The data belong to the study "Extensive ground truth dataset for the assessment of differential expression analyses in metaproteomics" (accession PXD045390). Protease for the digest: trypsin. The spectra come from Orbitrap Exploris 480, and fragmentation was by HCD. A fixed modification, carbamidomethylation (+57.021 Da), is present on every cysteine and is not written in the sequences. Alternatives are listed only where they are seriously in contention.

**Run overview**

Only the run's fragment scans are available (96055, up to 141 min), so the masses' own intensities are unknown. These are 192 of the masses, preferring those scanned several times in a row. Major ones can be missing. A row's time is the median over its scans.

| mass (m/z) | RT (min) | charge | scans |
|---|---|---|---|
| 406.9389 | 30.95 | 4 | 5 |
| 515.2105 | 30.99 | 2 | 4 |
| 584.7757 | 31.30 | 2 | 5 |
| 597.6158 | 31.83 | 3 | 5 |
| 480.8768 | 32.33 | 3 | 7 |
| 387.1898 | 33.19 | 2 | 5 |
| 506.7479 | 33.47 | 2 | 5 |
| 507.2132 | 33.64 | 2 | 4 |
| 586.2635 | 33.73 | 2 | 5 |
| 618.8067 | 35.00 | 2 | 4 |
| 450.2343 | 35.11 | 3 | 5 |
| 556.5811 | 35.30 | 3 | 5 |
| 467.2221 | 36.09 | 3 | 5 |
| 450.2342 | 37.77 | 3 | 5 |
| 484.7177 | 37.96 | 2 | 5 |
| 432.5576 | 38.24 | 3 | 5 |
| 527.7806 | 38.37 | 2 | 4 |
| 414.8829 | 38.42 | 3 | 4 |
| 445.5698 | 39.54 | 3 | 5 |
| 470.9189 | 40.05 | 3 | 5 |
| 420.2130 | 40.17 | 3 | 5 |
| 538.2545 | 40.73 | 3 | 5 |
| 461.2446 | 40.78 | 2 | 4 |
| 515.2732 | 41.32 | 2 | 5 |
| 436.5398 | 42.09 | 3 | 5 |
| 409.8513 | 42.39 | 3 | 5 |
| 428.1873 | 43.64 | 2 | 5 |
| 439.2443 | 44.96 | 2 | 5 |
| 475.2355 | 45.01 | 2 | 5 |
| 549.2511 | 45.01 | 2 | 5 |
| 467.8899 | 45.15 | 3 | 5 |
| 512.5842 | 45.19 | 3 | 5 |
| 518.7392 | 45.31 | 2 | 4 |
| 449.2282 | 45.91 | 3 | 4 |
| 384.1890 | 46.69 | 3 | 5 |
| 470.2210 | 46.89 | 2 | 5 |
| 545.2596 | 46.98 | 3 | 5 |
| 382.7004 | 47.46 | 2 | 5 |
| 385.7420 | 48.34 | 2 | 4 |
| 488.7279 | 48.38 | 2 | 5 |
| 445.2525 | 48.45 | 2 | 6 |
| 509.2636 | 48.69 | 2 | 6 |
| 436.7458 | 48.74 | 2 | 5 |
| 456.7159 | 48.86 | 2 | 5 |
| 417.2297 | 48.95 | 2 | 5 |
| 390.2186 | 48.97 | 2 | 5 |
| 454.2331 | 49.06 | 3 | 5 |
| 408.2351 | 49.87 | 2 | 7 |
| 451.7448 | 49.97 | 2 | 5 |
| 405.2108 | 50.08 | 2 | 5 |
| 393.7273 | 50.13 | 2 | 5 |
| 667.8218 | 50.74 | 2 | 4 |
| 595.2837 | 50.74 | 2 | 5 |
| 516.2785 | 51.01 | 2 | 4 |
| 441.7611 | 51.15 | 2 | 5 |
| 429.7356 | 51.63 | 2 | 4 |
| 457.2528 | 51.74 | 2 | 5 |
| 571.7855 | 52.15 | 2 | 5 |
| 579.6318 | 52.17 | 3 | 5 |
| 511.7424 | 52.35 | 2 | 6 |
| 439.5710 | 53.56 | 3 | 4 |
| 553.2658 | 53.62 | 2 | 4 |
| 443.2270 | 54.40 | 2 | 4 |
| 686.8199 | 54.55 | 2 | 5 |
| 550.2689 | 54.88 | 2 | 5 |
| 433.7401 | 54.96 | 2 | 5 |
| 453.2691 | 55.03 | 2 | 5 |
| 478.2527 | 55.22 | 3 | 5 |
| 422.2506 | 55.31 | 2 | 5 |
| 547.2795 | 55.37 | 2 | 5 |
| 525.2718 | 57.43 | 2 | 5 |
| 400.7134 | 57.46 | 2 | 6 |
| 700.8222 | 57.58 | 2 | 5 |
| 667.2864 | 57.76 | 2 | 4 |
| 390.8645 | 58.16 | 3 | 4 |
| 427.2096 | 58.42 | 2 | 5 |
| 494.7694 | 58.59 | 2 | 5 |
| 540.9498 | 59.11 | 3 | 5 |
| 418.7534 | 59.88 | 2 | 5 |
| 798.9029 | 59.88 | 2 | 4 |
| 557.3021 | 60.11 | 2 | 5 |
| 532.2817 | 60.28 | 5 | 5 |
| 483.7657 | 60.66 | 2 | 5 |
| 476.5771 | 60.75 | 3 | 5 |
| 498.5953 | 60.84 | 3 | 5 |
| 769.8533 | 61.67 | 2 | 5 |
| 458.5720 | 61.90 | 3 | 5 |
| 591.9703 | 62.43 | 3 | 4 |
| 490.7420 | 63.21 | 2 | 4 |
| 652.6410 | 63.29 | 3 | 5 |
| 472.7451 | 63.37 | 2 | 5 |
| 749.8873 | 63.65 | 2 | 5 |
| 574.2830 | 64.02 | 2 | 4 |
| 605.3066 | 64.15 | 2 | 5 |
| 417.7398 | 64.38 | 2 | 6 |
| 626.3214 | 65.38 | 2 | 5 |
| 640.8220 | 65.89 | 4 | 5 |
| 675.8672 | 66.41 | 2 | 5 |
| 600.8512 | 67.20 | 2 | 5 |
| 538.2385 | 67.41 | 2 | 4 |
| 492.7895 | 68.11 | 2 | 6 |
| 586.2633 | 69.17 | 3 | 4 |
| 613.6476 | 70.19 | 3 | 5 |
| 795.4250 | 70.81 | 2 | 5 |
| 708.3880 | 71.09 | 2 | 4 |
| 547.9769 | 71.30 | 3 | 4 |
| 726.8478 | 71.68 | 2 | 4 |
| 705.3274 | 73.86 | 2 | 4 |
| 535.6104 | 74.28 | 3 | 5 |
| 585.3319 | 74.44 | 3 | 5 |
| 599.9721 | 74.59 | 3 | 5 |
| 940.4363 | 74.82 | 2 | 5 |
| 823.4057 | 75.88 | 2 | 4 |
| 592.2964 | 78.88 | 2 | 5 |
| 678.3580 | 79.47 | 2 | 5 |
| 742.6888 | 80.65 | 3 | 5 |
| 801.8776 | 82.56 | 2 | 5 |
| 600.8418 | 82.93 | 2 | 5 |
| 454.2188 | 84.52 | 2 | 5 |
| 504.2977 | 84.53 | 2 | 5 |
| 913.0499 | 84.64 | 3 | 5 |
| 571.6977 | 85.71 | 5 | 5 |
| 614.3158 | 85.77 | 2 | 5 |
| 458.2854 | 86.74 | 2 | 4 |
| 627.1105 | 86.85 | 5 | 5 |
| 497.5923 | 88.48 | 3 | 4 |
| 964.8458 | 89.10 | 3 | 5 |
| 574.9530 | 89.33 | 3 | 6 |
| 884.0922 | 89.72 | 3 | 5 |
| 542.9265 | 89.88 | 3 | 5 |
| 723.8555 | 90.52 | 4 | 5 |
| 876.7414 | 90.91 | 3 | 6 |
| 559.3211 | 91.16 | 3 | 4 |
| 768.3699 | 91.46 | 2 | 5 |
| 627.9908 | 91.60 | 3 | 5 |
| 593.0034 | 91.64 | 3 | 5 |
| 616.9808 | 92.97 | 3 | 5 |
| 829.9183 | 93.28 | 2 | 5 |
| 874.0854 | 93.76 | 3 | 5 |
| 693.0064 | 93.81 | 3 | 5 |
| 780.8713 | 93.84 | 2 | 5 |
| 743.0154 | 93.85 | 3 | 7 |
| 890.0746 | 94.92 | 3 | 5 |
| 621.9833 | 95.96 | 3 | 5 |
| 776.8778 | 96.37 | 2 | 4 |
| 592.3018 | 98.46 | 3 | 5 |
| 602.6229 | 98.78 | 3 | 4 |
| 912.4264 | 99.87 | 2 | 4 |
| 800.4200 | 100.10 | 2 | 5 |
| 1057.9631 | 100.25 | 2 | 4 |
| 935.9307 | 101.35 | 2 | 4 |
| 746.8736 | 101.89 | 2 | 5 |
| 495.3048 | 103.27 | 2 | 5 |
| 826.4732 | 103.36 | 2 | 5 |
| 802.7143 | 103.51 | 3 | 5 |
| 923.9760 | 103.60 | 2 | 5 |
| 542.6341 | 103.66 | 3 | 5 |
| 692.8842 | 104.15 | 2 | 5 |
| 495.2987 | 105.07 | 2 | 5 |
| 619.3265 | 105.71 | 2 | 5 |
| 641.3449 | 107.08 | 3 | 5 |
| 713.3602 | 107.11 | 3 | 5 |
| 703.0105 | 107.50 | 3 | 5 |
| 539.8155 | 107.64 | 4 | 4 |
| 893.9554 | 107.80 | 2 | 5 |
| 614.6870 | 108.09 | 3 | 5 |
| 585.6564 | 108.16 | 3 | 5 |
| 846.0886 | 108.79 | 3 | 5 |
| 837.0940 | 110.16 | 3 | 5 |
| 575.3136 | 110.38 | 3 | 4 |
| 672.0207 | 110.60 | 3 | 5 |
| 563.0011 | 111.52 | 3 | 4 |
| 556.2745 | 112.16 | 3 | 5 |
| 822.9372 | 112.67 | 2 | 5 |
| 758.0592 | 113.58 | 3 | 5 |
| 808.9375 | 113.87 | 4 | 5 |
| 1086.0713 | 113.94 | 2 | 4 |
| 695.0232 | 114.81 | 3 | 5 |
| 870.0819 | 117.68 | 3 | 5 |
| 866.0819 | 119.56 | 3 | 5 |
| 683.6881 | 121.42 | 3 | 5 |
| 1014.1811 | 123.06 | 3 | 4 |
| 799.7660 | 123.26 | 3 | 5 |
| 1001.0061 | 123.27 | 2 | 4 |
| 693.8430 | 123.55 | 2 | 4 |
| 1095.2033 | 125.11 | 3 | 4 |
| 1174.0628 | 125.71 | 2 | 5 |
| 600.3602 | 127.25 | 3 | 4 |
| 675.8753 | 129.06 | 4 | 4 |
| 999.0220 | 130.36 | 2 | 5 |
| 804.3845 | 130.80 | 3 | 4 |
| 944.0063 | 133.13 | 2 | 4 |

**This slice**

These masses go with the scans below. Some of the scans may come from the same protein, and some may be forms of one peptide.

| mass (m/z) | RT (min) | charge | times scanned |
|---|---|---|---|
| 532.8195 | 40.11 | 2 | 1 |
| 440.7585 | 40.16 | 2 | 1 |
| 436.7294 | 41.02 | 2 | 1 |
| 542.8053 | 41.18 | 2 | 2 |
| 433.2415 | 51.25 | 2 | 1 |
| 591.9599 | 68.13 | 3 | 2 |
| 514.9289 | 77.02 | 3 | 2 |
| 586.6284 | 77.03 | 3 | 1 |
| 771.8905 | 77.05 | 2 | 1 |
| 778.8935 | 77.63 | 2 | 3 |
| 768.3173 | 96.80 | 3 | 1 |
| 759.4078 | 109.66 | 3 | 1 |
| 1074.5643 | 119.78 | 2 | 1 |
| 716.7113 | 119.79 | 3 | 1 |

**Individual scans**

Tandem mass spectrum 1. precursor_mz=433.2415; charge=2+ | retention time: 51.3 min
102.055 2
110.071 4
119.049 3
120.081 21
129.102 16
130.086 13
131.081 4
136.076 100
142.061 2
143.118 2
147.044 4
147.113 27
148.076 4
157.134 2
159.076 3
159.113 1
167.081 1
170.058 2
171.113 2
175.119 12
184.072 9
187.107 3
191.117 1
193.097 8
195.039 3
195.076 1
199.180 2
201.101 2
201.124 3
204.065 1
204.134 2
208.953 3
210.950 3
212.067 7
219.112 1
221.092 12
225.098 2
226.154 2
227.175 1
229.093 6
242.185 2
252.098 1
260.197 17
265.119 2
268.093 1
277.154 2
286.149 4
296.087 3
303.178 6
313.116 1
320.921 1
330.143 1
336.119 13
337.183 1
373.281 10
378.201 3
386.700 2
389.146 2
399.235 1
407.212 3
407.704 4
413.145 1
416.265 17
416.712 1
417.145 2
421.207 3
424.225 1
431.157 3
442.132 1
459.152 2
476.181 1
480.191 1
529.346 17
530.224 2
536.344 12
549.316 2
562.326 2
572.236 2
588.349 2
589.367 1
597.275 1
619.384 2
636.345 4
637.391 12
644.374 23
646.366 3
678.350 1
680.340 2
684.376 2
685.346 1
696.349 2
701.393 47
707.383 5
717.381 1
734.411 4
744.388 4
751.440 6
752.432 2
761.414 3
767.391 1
Top hit: NNTYLLK
Confidence: firm, 99%
Fragment annotation: y1-H2O (129.102) | y1-NH3 (130.086) | imm Y (136.076) | y1 (147.113) | a2 (201.101) | b2-NH3 (212.067) | b2 (229.093) | y2-H2O (242.185) | y2 (260.197) | b3-NH3 (313.116) | b3 (330.143) | y3 (373.281) | int(TYL) (378.201) | b4-NH3 (476.181) | y4 (536.344) | y5-H2O (619.384) | y5 (637.391) | y6-NH3 (734.411) | y6 (751.440)
Likely co-fragmented peptide: YGDIIQR [z=2] - y1 (175.119) | b2 (221.092) | y2 (303.178) | b3 (336.119) | y4 (529.346) | y5 (644.374) | y6 (701.393)

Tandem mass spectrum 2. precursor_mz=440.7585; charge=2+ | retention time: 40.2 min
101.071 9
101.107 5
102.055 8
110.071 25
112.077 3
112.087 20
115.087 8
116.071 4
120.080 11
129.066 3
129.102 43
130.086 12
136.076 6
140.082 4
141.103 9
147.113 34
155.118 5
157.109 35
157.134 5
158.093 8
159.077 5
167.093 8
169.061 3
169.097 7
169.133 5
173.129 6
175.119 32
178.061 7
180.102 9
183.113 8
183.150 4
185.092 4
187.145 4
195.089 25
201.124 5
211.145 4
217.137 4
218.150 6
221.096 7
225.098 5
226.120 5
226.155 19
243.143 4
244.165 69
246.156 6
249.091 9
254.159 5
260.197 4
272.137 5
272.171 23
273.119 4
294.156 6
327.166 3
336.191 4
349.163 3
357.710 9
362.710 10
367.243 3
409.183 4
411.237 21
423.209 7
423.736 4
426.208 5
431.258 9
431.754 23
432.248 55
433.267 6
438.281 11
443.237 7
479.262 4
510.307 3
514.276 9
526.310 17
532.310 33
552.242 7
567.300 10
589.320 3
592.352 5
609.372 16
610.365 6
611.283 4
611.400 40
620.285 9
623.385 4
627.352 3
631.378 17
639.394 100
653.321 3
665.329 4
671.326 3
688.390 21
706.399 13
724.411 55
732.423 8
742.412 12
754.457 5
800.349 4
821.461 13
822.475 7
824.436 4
Top hit: RPIAPGNR
Confidence: firm, 99%
Fragment annotation: imm R-NH3 (112.087) | y1-H2O (157.109) | y1-NH3 (158.093) | y1 (175.119) | int(APG) (226.120) | b2 (254.159) | y2-NH3 (272.137) | y7++ (362.710) | b3 (367.243) | y4-NH3 (426.208) | precursor-H2O++ (431.754) | precursor-NH3++ (432.248) | b4 (438.281) | y4 (443.237) | y5 (514.276) | b6 (592.352) | y6 (627.352) | b7-H2O (688.390) | b7 (706.399) | y7 (724.411)

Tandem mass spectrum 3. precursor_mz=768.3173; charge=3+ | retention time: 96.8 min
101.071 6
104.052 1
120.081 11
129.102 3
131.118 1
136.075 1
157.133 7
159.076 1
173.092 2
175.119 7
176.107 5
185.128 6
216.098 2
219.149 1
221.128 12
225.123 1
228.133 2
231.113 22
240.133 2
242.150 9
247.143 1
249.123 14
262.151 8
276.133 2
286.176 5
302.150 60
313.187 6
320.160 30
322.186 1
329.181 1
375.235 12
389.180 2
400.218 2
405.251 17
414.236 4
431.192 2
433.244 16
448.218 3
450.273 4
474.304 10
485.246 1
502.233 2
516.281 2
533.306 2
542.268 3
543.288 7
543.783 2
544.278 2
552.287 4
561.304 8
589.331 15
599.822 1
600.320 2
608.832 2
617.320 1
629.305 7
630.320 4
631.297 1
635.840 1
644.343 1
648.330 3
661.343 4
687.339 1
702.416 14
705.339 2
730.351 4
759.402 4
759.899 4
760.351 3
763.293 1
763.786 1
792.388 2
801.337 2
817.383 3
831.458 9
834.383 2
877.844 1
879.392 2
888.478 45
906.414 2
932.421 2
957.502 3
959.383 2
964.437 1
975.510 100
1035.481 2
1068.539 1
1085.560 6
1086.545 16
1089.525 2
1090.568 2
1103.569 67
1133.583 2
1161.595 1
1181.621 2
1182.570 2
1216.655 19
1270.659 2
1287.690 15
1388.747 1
Top hit: none found
Several fragments fit a peptide of similar m/z: FTALQSGEIDVLSR [z=2] - y1 (175.119) | b2 (249.123) | y2 (262.151) | b3 (320.160) | y3 (375.235) | b4 (433.244) | y4 (474.304) | b5 (561.304) | y5 (589.331) | b6 (648.330) | y6 (702.416) | y7 (831.458) | y8 (888.478) | y9 (975.510) | y10 (1103.569) | y11 (1216.655) | y12 (1287.690) | y13 (1388.747)

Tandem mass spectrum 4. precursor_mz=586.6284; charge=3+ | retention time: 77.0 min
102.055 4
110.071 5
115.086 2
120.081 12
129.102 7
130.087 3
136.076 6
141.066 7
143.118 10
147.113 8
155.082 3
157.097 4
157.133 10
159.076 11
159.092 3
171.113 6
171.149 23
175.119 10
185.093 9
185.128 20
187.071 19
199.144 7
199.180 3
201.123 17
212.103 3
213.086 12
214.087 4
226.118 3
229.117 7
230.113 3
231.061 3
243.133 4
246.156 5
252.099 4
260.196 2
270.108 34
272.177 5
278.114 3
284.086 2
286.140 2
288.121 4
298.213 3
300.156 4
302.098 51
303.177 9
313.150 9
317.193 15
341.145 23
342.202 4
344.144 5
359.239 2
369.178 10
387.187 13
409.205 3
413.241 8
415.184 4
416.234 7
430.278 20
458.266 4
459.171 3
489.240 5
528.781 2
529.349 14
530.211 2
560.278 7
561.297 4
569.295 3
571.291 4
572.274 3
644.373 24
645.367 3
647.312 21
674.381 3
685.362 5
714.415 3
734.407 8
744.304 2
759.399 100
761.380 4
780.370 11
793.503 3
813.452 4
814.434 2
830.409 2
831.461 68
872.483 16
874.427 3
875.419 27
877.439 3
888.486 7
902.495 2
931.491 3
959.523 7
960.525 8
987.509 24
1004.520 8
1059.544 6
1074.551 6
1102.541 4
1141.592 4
Top hit: VVSEAMHGCIISDALR
Confidence: good, 90%
Fragment annotation: imm E (102.055) | imm H (110.071) | a2 (171.149) | y1 (175.119) | b2 (199.144) | y3 (359.239) | y5 (561.297) | y10++ (571.291) | y6 (674.381) | y14++ (780.370) | y9 (1004.520) | y10 (1141.592)
Likely co-fragmented peptide: ADDIDDVIAAR [z=2] - b2 (187.071) | y2 (246.156) | b3 (302.098) | y3 (317.193) | b4 (415.184) | y4 (430.278) | y5 (529.349) | b5 (530.211) | y6 (644.373) | b7 (744.304) | y7 (759.399) | y8 (872.483) | y9 (987.509) | y10 (1102.541)

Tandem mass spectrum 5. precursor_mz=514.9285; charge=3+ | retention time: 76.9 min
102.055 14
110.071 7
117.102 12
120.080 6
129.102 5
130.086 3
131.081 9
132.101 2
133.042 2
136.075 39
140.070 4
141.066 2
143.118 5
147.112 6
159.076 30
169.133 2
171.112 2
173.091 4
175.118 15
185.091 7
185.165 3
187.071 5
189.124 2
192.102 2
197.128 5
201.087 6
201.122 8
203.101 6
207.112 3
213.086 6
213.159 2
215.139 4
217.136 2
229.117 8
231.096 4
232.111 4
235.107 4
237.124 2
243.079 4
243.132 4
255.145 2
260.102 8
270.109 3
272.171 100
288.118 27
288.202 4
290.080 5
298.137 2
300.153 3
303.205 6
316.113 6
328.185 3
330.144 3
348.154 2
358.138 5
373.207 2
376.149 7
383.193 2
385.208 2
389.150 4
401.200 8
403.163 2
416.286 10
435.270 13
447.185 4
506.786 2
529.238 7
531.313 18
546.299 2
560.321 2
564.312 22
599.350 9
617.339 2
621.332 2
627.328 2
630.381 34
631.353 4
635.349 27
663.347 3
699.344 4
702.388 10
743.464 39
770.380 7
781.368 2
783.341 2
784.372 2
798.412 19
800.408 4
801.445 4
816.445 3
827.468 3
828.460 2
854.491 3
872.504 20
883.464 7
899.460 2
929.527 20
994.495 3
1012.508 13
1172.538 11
Top hit: VCELAGIHYIDPR
Confidence: good, 90%
Fragment annotation: imm E (102.055) | imm H (110.071) | imm C(cam) (133.042) | imm Y (136.075) | y1 (175.118) | a2 (232.111) | y2-NH3 (255.145) | b2 (260.102) | y2 (272.171) | b3 (389.150) | int(CEL) (403.163) | int(HYID) (529.238) | y5 (663.347) | y6 (800.408)
Likely co-fragmented peptide: TGELVDLGVK [z=2] - y1 (147.112) | b2 (159.076) | b3 (288.118) | y3 (303.205) | b4 (401.200) | y4 (416.286) | y5 (531.313) | y6 (630.381) | y7 (743.464) | y8 (872.504) | y9 (929.527)

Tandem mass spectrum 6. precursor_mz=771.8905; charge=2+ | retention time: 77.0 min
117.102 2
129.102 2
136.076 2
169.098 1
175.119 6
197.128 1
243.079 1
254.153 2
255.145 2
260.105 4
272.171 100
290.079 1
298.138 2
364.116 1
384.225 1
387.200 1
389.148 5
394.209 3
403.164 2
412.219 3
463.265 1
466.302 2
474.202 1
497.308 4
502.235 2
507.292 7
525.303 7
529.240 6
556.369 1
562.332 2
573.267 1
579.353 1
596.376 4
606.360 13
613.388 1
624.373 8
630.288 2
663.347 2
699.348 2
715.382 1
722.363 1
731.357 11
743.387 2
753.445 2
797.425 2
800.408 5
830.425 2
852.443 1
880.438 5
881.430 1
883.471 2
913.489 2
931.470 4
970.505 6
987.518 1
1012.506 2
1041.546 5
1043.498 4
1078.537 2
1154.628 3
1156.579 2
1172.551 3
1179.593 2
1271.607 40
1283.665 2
Same neutral mass as scan 5, at another charge and at about the same time. Shared peaks include that scan's b2, b3, y1, y2, y5 and y6.
Top hit: VCELAGIHYIDPR
Confidence: firm, 99%
Fragment annotation: imm Y (136.076) | y1 (175.119) | y2-NH3 (255.145) | b2 (260.105) | y2 (272.171) | int(CE) (290.079) | y3 (387.200) | b3 (389.148) | int(CEL) (403.164) | int(CELA) (474.202) | b4 (502.235) | int(HYID) (529.240) | b5 (573.267) | b6 (630.288) | y5 (663.347) | a7 (715.382) | y12++ (722.363) | b7 (743.387) | y6 (800.408) | a8 (852.443) | b8 (880.438) | y7 (913.489) | y8 (970.505) | y9 (1041.546) | b9 (1043.498) | y10 (1154.628) | b10 (1156.579) | b11 (1271.607) | y11 (1283.665)

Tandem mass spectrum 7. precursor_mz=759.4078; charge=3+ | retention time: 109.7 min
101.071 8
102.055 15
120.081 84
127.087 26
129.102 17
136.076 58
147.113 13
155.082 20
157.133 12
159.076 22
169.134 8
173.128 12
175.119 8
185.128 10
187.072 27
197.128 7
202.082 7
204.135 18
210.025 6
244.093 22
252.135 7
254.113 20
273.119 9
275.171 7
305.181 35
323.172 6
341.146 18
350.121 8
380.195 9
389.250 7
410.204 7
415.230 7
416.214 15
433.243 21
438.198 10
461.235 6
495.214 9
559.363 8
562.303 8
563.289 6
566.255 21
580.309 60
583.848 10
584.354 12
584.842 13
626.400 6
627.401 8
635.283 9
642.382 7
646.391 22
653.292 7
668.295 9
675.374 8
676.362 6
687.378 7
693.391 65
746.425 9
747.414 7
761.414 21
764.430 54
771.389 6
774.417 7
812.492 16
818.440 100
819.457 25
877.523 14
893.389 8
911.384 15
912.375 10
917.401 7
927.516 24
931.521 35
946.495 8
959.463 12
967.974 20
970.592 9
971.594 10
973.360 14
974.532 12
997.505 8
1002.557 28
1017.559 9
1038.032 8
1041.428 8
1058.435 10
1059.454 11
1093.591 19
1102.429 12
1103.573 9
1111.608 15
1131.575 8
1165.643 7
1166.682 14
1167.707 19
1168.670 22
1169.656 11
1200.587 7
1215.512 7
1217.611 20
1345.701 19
Top hit: KTAEVLGIDPSYAIGDSGILTR
Confidence: firm, 99%
Fragment annotation: imm E (102.055) | imm Y (136.076) | y1 (175.119) | y3 (389.250) | y5 (559.363) | b6 (642.382) | y6 (646.391) | y7 (761.414) | b8 (812.492) | y8 (818.440) | b9 (927.516) | y9 (931.521) | y10 (1002.557) | b11-H2O (1093.591) | b11 (1111.608) | b13 (1345.701)

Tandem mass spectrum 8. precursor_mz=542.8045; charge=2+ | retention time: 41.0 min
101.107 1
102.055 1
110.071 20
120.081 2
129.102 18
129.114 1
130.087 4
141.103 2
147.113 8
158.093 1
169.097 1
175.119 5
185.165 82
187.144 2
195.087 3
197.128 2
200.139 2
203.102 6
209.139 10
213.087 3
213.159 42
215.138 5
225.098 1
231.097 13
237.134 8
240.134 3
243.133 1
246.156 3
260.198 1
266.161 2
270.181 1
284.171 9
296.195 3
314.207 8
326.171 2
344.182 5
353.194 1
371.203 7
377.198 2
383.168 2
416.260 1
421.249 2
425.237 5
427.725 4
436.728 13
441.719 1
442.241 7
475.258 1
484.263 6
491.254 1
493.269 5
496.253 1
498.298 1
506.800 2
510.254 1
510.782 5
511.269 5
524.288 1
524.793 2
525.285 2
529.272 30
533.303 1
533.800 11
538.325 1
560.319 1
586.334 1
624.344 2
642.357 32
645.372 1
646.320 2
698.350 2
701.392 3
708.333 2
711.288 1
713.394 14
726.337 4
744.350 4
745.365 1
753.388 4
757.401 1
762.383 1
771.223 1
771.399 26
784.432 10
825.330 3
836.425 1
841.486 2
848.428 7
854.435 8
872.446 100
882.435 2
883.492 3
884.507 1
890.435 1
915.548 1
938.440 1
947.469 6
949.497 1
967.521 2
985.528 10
Top hit: VLTEISASHK
Confidence: firm, 99%
Fragment annotation: imm K (101.107) | imm E (102.055) | imm H (110.071) | y1-H2O (129.102) | y1-NH3 (130.087) | y1 (147.113) | a2 (185.165) | int(LT-CO) (187.144) | int(LT-H2O) (197.128) | int(TE-CO) (203.102) | int(TE-H2O) (213.087) | b2 (213.159) | int(LT) (215.138) | int(SH) (225.098) | int(TE) (231.097) | int(EI) (243.133) | y2-H2O (266.161) | y2 (284.171) | b3-H2O (296.195) | b3 (314.207) | int(LTE-H2O) (326.171) | int(LTE) (344.182) | y3-H2O (353.194) | y3 (371.203) | y7-H2O++ (377.198) | int(SASH) (383.168) | b4-H2O (425.237) | y8-H2O++ (427.725) | y8++ (436.728) | y4 (442.241) | y9-H2O++ (484.263) | y9++ (493.269) | y5 (529.272) | precursor-H2O++ (533.800) | b5-H2O (538.325) | y6-H2O (624.344) | y6 (642.357) | y7-H2O (753.388) | y7 (771.399) | y8-H2O (854.435) | y8 (872.446) | y9-H2O (967.521) | y9 (985.528)
Likely co-fragmented peptide: HGQSDWNLK [z=2] - b2 (195.087) | y2 (260.198) | y4 (560.319) | b6 (711.288) | y6 (762.383) | b7 (825.330) | y7 (890.435)

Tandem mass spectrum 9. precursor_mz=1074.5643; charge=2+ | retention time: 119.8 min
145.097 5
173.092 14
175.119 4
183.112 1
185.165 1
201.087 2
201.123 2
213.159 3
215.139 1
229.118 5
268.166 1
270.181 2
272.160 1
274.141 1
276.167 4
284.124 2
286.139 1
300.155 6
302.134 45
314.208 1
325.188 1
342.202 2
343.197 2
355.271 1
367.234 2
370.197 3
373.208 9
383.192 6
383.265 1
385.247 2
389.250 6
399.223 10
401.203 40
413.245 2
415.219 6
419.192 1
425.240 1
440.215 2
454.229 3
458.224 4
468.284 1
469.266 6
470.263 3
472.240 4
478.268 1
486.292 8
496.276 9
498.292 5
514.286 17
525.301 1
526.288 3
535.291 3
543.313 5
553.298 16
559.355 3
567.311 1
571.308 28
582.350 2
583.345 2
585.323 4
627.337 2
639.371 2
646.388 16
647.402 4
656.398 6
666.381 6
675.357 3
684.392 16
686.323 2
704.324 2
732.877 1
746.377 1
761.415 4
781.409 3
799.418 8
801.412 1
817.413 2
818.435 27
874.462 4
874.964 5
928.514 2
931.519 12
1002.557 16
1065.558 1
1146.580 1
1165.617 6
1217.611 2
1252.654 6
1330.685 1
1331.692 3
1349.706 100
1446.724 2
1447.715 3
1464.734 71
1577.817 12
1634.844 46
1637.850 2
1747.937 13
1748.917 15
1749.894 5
Compared with scan 7, this peptide measures about 128.09 Da lighter. Shared peaks include that scan's y1, y3, y5, y6, y7, y8, y9 and y10. Shifted by that mass: scan 7's b6 to 514.286 (b5 here), b8 to 684.392 (b7 here), b9 to 799.418 (b8 here), b13 to 1217.611 (b12 here).
Top hit: TAEVLGIDPSYAIGDSGILTR
Confidence: firm, 99%
Fragment annotation: a2 (145.097) | b2 (173.092) | y1 (175.119) | int(VL-CO) (185.165) | int(AE) (201.087) | int(EV-CO) (201.123) | int(VL) (213.159) | int(LT) (215.139) | int(EV) (229.118) | int(VLG) (270.181) | a3 (274.141) | y2 (276.167) | b3-H2O (284.124) | int(GID) (286.139) | int(AEV) (300.155) | b3 (302.134) | int(EVL) (342.202) | a4 (373.208) | b4-H2O (383.192) | int(VLGI) (383.265) | int(GILT) (385.247) | y3 (389.250) | int(EVLG) (399.223) | b4 (401.203) | int(PSYA) (419.192) | a5 (486.292) | b5-H2O (496.276) | b5 (514.286) | a6 (543.313) | b6-H2O (553.298) | y5 (559.355) | b6 (571.308) | y6 (646.388) | a7 (656.398) | b7-H2O (666.381) | y13++ (675.357) | b7 (684.392) | y14++ (732.877) | y7 (761.415) | b8-H2O (781.409) | b8 (799.418) | y8-NH3 (801.412) | y8 (818.435) | y17++ (874.462) | y17++ isotope (874.964) | y9 (931.519) | y10 (1002.557) | precursor-H2O++ (1065.558) | y11 (1165.617) | b12 (1217.611) | y12 (1252.654) | b13 (1330.685) | y13-H2O (1331.692) | y13 (1349.706) | y14-H2O (1446.724) | y14-NH3 (1447.715) | y14 (1464.734) | y15 (1577.817) | y16 (1634.844)

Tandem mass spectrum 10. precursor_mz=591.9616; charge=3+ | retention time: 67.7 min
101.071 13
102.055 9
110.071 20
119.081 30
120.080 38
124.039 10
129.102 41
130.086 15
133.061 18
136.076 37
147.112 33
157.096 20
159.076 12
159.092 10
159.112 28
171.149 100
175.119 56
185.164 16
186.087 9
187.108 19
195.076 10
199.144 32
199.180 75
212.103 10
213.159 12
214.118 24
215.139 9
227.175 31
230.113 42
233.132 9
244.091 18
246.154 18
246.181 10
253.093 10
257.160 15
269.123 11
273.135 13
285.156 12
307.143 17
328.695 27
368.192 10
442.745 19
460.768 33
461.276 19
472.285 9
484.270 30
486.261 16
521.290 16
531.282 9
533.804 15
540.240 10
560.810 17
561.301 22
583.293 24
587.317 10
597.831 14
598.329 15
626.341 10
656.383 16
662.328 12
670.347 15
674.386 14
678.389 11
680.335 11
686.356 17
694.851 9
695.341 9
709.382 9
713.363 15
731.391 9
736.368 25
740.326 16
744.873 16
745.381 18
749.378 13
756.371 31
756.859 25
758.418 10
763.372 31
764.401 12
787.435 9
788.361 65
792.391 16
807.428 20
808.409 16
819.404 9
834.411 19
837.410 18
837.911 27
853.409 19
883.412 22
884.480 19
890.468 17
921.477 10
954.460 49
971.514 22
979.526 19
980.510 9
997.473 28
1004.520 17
Against scan 4, this peptide measures about 16.00 Da heavier. Shared peaks include scan 4's b2, y1, y5, y6 and y9. Shifted by that mass, divided by the ion's charge: scan 4's y14++ to 788.361.
Top hit: VVSEAM(+15.99)HGCIISDALR
Confidence: firm, 99%
Fragment annotation: imm E (102.055) | imm H (110.071) | a2 (171.149) | y1 (175.119) | b2 (199.144) | y6-H2O++ (328.695) | b5 (486.261) | y5 (561.301) | y6-H2O (656.383) | y6 (674.386) | y12++ (680.335) | y14-CH4SO++ (756.371) | b8-CH4SO (763.372) | y14++ (788.361) | y15++ (837.911) | y9 (1004.520)

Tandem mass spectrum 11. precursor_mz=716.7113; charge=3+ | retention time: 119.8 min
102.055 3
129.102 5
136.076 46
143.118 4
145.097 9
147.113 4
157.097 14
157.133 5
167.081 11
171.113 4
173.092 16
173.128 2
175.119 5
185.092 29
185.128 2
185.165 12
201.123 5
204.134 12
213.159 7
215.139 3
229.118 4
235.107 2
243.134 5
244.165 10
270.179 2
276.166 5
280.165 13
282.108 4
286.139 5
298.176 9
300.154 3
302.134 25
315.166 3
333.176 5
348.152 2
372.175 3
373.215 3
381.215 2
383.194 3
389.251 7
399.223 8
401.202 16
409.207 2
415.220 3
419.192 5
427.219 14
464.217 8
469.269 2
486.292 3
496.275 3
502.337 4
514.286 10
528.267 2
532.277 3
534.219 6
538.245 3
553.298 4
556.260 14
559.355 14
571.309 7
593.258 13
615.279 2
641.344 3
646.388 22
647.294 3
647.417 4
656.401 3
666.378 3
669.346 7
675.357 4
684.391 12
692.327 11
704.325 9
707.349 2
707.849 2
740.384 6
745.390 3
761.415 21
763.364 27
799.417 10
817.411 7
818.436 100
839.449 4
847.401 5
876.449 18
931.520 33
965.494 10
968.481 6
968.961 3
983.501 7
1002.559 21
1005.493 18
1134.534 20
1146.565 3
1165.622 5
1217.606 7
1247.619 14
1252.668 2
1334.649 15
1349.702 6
Same neutral mass as scan 9, in a different charge state and at about the same time. The peaks in common include scan 9's y6, y7, y8, y9, y10, y11, y13 and y13++.
Top hit: TAEVLGIDPSYAIGDSGILTR
Confidence: firm, 99%
Fragment annotation: imm E (102.055) | imm Y (136.076) | int(LG-CO) (143.118) | a2 (145.097) | int(PS-CO) (157.097) | int(AI-CO) (157.133) | int(PS-H2O) (167.081) | int(LG) (171.113) | b2 (173.092) | y1 (175.119) | int(PS) (185.092) | int(AI) (185.128) | int(VL-CO) (185.165) | int(EV-CO) (201.123) | int(VL) (213.159) | int(LT) (215.139) | int(EV) (229.118) | int(YA) (235.107) | int(VLG) (270.179) | y2 (276.166) | int(GID) (286.139) | int(AEV) (300.154) | b3 (302.134) | int(PSY) (348.152) | y7++ (381.215) | b4-H2O (383.194) | y3 (389.251) | int(EVLG) (399.223) | b4 (401.202) | int(PSYA) (419.192) | a5 (486.292) | b5-H2O (496.275) | y4 (502.337) | b5 (514.286) | int(PSYAI) (532.277) | b6-H2O (553.298) | y5 (559.355) | b6 (571.309) | y6 (646.388) | a7 (656.401) | b7-H2O (666.378) | y13++ (675.357) | b7 (684.391) | y7 (761.415) | b8 (799.417) | y8 (818.436) | y9 (931.520) | b10-H2O (965.494) | b10 (983.501) | y10 (1002.559) | b11 (1146.565) | y11 (1165.622) | b12 (1217.606) | y13 (1349.702)

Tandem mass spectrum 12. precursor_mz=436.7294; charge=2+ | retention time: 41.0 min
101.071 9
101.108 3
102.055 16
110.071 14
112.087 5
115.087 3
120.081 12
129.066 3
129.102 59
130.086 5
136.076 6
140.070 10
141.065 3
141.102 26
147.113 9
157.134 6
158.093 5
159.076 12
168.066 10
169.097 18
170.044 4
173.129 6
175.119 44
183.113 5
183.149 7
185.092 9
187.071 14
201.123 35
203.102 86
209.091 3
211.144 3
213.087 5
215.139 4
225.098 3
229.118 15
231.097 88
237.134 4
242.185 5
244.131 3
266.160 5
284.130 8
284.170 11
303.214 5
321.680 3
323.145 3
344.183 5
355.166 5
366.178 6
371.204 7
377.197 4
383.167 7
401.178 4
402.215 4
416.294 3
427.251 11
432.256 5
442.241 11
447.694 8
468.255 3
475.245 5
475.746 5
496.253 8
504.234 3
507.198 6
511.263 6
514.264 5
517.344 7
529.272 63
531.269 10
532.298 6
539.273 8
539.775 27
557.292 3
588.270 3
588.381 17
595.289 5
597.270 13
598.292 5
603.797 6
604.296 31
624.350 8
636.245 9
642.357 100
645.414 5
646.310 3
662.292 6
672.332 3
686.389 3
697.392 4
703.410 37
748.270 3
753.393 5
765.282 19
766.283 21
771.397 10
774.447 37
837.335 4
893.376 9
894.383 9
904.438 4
Compared with scan 8, the neutral mass is about 212.15 Da lighter. The peaks in common include scan 8's y1, y2, y3, y4, y5, y6 and y7.
Top hit: TEISASHK
Confidence: firm, 99%
Fragment annotation: imm K (101.108) | imm E (102.055) | imm H (110.071) | y1-H2O (129.102) | y1-NH3 (130.086) | y1 (147.113) | a2 (203.102) | b2-H2O (213.087) | b2 (231.097) | y2-H2O (266.160) | y2 (284.170) | y6++ (321.680) | b3 (344.183) | y3 (371.204) | y7-H2O++ (377.197) | int(SASH) (383.167) | y4 (442.241) | y5-H2O (511.263) | y5 (529.272) | y6-H2O (624.350) | y6 (642.357) | y7-H2O (753.393) | y7 (771.397)

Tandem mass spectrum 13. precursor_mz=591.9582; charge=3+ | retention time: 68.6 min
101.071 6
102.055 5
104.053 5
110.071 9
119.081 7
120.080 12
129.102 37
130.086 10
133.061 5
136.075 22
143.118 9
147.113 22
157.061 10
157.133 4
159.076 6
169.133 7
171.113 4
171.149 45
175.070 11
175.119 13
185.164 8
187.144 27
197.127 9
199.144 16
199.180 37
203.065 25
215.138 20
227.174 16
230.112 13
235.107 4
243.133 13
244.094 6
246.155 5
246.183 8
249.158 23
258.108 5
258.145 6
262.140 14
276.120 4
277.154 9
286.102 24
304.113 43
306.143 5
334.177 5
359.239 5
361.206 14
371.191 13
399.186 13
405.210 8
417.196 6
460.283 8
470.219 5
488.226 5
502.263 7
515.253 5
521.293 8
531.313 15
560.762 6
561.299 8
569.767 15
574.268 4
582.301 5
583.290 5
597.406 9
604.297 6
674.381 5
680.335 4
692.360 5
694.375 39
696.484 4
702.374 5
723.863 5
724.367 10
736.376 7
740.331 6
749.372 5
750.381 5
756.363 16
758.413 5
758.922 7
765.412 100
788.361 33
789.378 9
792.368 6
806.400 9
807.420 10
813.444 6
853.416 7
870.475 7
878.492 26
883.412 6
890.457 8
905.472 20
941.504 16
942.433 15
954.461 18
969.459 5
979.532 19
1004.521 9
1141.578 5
The same precursor as scan 10. The peaks in common include scan 10's b2, y1, y5, y6, y9, y12++ and y14++.
Top hit: VVSEAM(+15.99)HGCIISDALR
Confidence: good, 90%
Fragment annotation: imm E (102.055) | imm M (104.053) | imm H (110.071) | a2 (171.149) | y1 (175.119) | b2 (199.144) | y3 (359.239) | y5 (561.299) | y6 (674.381) | y12++ (680.335) | y14-CH4SO++ (756.363) | y14++ (788.361) | y9 (1004.521) | y10 (1141.578)
Likely co-fragmented peptide: SDTIAYAVVDK [z=2] - y1 (147.113) | b2 (203.065) | y2 (262.140) | b3 (304.113) | y3 (361.206) | b4 (417.196) | y5 (531.313) | y6 (694.375) | y7 (765.412) | y8 (878.492)

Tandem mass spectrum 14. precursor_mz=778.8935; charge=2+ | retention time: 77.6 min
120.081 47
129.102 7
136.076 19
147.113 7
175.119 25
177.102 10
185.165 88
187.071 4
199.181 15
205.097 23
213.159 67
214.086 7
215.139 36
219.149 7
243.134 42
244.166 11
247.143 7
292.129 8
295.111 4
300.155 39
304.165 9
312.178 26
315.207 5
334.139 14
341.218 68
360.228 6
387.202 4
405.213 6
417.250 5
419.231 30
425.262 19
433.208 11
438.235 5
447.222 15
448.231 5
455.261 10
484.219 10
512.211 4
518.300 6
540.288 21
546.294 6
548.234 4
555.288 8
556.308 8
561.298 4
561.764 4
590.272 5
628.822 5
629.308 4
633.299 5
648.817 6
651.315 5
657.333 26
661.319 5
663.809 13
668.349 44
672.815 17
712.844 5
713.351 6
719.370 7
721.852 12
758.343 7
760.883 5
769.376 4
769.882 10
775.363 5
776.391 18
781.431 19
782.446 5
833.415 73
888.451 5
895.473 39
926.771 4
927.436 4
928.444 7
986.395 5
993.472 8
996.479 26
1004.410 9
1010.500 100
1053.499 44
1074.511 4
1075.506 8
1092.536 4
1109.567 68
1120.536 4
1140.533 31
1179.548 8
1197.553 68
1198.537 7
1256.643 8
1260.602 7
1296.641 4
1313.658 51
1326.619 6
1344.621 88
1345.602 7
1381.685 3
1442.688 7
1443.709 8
Top hit: IVFGSGYGGYTNPPK
Confidence: firm, 99%
Fragment annotation: imm F (120.081) | y1-H2O (129.102) | imm Y (136.076) | y1 (147.113) | int(FG-CO) (177.102) | a2 (185.165) | int(FG) (205.097) | b2 (213.159) | int(VF-CO) (219.149) | y2 (244.166) | int(VF) (247.143) | int(FGS) (292.129) | int(VFG) (304.165) | y3 (341.218) | b3 (360.228) | b4 (417.250) | y4-NH3 (438.235) | y4 (455.261) | y5 (556.308) | b6 (561.298) | y11-H2O++ (561.764) | y12-H2O++ (590.272) | y13-H2O++ (663.809) | y13++ (672.815) | y6 (719.370) | precursor-H2O++ (769.882) | y7 (776.391) | y8 (833.415) | y9 (996.479) | y10 (1053.499) | y11 (1140.533) | y12-H2O (1179.548) | y12 (1197.553) | y13-H2O (1326.619) | y13 (1344.621)
Likely co-fragmented peptide: IEGFVDNIQDIHR [z=2] - y1 (175.119) | b2 (243.134) | b3 (300.155) | y2 (312.178) | y3 (425.262) | b4 (447.222) | y4 (540.288) | b5 (546.294) | b6 (661.319) | y5 (668.349) | b7 (775.363) | y6 (781.431) | b8 (888.451) | y7 (895.473) | y8 (1010.500) | y9 (1109.567) | y10 (1256.643) | y11 (1313.658)

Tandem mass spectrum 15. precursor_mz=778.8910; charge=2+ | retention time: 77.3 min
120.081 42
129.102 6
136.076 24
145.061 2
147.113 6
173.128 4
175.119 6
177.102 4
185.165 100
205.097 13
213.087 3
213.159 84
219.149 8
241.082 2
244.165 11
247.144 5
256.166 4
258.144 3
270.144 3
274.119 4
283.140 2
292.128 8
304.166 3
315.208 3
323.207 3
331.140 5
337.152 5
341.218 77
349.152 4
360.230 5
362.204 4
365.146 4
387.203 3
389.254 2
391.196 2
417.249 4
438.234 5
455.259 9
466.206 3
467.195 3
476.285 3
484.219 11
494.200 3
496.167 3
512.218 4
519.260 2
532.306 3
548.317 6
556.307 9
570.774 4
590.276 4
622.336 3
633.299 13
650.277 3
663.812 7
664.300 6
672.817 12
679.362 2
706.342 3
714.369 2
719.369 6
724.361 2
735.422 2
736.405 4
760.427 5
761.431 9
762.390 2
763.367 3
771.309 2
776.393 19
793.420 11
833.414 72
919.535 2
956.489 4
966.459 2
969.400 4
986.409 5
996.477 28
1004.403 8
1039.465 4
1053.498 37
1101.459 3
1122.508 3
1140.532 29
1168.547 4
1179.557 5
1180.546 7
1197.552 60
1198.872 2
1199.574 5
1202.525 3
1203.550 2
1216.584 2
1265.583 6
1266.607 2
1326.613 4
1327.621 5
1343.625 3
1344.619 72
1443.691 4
Same precursor as scan 14 and at about the same time. The peaks in common include scan 14's y7, y8, y9, y10, y11, y12, y13 and y13++.
Top hit: IVFGSGYGGYTNPPK
Confidence: firm, 99%
Fragment annotation: imm F (120.081) | y1-H2O (129.102) | imm Y (136.076) | int(GS) (145.061) | y1 (147.113) | int(FG-CO) (177.102) | a2 (185.165) | int(FG) (205.097) | b2 (213.159) | int(VF-CO) (219.149) | y2 (244.165) | int(VF) (247.144) | int(FGS-H2O) (274.119) | int(FGS) (292.128) | int(VFG) (304.166) | y3-H2O (323.207) | y3 (341.218) | int(FGSG) (349.152) | b3 (360.230) | int(GSGY) (365.146) | a4 (389.254) | int(VFGS) (391.196) | b4 (417.249) | y4-NH3 (438.234) | y4 (455.259) | y5 (556.307) | y11++ (570.774) | y12-H2O++ (590.276) | y13-H2O++ (663.812) | y13-NH3++ (664.300) | y13++ (672.817) | y6 (719.369) | b7 (724.361) | y7 (776.393) | y8 (833.414) | y9 (996.477) | y10 (1053.498) | y11 (1140.532) | y12 (1197.552) | y13-H2O (1326.613) | y13-H2O isotope (1327.621) | y13 (1344.619) | y14 (1443.691)

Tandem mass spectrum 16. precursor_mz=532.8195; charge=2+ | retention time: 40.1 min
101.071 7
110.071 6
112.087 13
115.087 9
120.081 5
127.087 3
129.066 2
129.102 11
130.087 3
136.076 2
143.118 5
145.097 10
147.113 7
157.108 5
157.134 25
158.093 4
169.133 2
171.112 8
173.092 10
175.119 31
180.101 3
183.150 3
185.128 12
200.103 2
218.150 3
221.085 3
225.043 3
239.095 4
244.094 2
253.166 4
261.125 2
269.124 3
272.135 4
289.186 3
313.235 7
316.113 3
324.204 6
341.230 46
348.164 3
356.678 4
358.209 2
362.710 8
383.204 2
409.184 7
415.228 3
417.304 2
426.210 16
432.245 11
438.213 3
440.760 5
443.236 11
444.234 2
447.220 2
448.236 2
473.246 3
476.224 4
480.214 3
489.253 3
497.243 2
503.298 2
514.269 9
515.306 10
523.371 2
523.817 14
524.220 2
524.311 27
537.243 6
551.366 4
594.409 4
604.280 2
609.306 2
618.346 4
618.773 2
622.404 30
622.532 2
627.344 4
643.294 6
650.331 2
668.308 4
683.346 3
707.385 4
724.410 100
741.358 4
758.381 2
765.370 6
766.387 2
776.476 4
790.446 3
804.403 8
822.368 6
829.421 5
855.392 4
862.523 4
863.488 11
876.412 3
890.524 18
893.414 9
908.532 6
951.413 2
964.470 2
Compared with scan 2, this peptide measures about 184.12 Da heavier. Shared peaks include that scan's y1, y4, y5, y7 and y7++. Shifted by that mass: scan 2's b3 to 551.366 (b5 here), b4 to 622.404 (b6 here), b6 to 776.476 (b8 here), b7 to 890.524 (b9 here).
Top hit: AIRPIAPGNR
Confidence: firm, 99%
Fragment annotation: imm R-NH3 (112.087) | y1-H2O (157.108) | a2 (157.134) | y1-NH3 (158.093) | y1 (175.119) | b2 (185.128) | int(PGN) (269.124) | y2-NH3 (272.135) | a3 (313.235) | b3-NH3 (324.204) | b3 (341.230) | y7++ (362.710) | y4-NH3 (426.210) | y8-NH3++ (432.245) | y8++ (440.760) | y4 (443.236) | y5-NH3 (497.243) | y5 (514.269) | a5 (523.371) | precursor-H2O++ (523.817) | precursor-NH3++ (524.311) | b5 (551.366) | a6 (594.409) | b6 (622.404) | y7-NH3 (707.385) | y7 (724.410) | b8 (776.476) | a9 (862.523) | y8-NH3 (863.488) | b9 (890.524)

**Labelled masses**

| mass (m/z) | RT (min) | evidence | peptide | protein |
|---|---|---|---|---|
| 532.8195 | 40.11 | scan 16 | AIRPIAPGNR | pssM |
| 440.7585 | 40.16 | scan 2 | RPIAPGNR | pssM |
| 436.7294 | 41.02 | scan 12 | TEISASHK | pssM |
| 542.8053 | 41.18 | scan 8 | VLTEISASHK | pssM |
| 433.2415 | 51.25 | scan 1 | NNTYLLK | pssM |
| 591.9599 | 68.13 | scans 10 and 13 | VVSEAM(+15.99)HGCIISDALR | pssM |
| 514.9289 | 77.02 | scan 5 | VCELAGIHYIDPR | pssM |
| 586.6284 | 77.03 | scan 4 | VVSEAMHGCIISDALR | pssM |
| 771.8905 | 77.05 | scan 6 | VCELAGIHYIDPR | pssM |
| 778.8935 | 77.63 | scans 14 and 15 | IVFGSGYGGYTNPPK | pssM |
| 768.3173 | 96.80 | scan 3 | unknown | - |
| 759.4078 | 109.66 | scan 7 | KTAEVLGIDPSYAIGDSGILTR | pssM |
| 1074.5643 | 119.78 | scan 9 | TAEVLGIDPSYAIGDSGILTR | pssM |
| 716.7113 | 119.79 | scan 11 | TAEVLGIDPSYAIGDSGILTR | pssM |

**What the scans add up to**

- Scans 1, 2, 4, 5, 6, 7, 8, 9, 10, 11, 12, 13, 14, 15 and 16: 10 peptides of Exopolysaccharide glucosyl ketal-pyruvate-transferase (pssM, Q9FCP2, Rhizobium leguminosarum). These scans cover residues 56-70, 84-105, 136-148, 154-179, 184-193 and 227-233 of its 300 residues.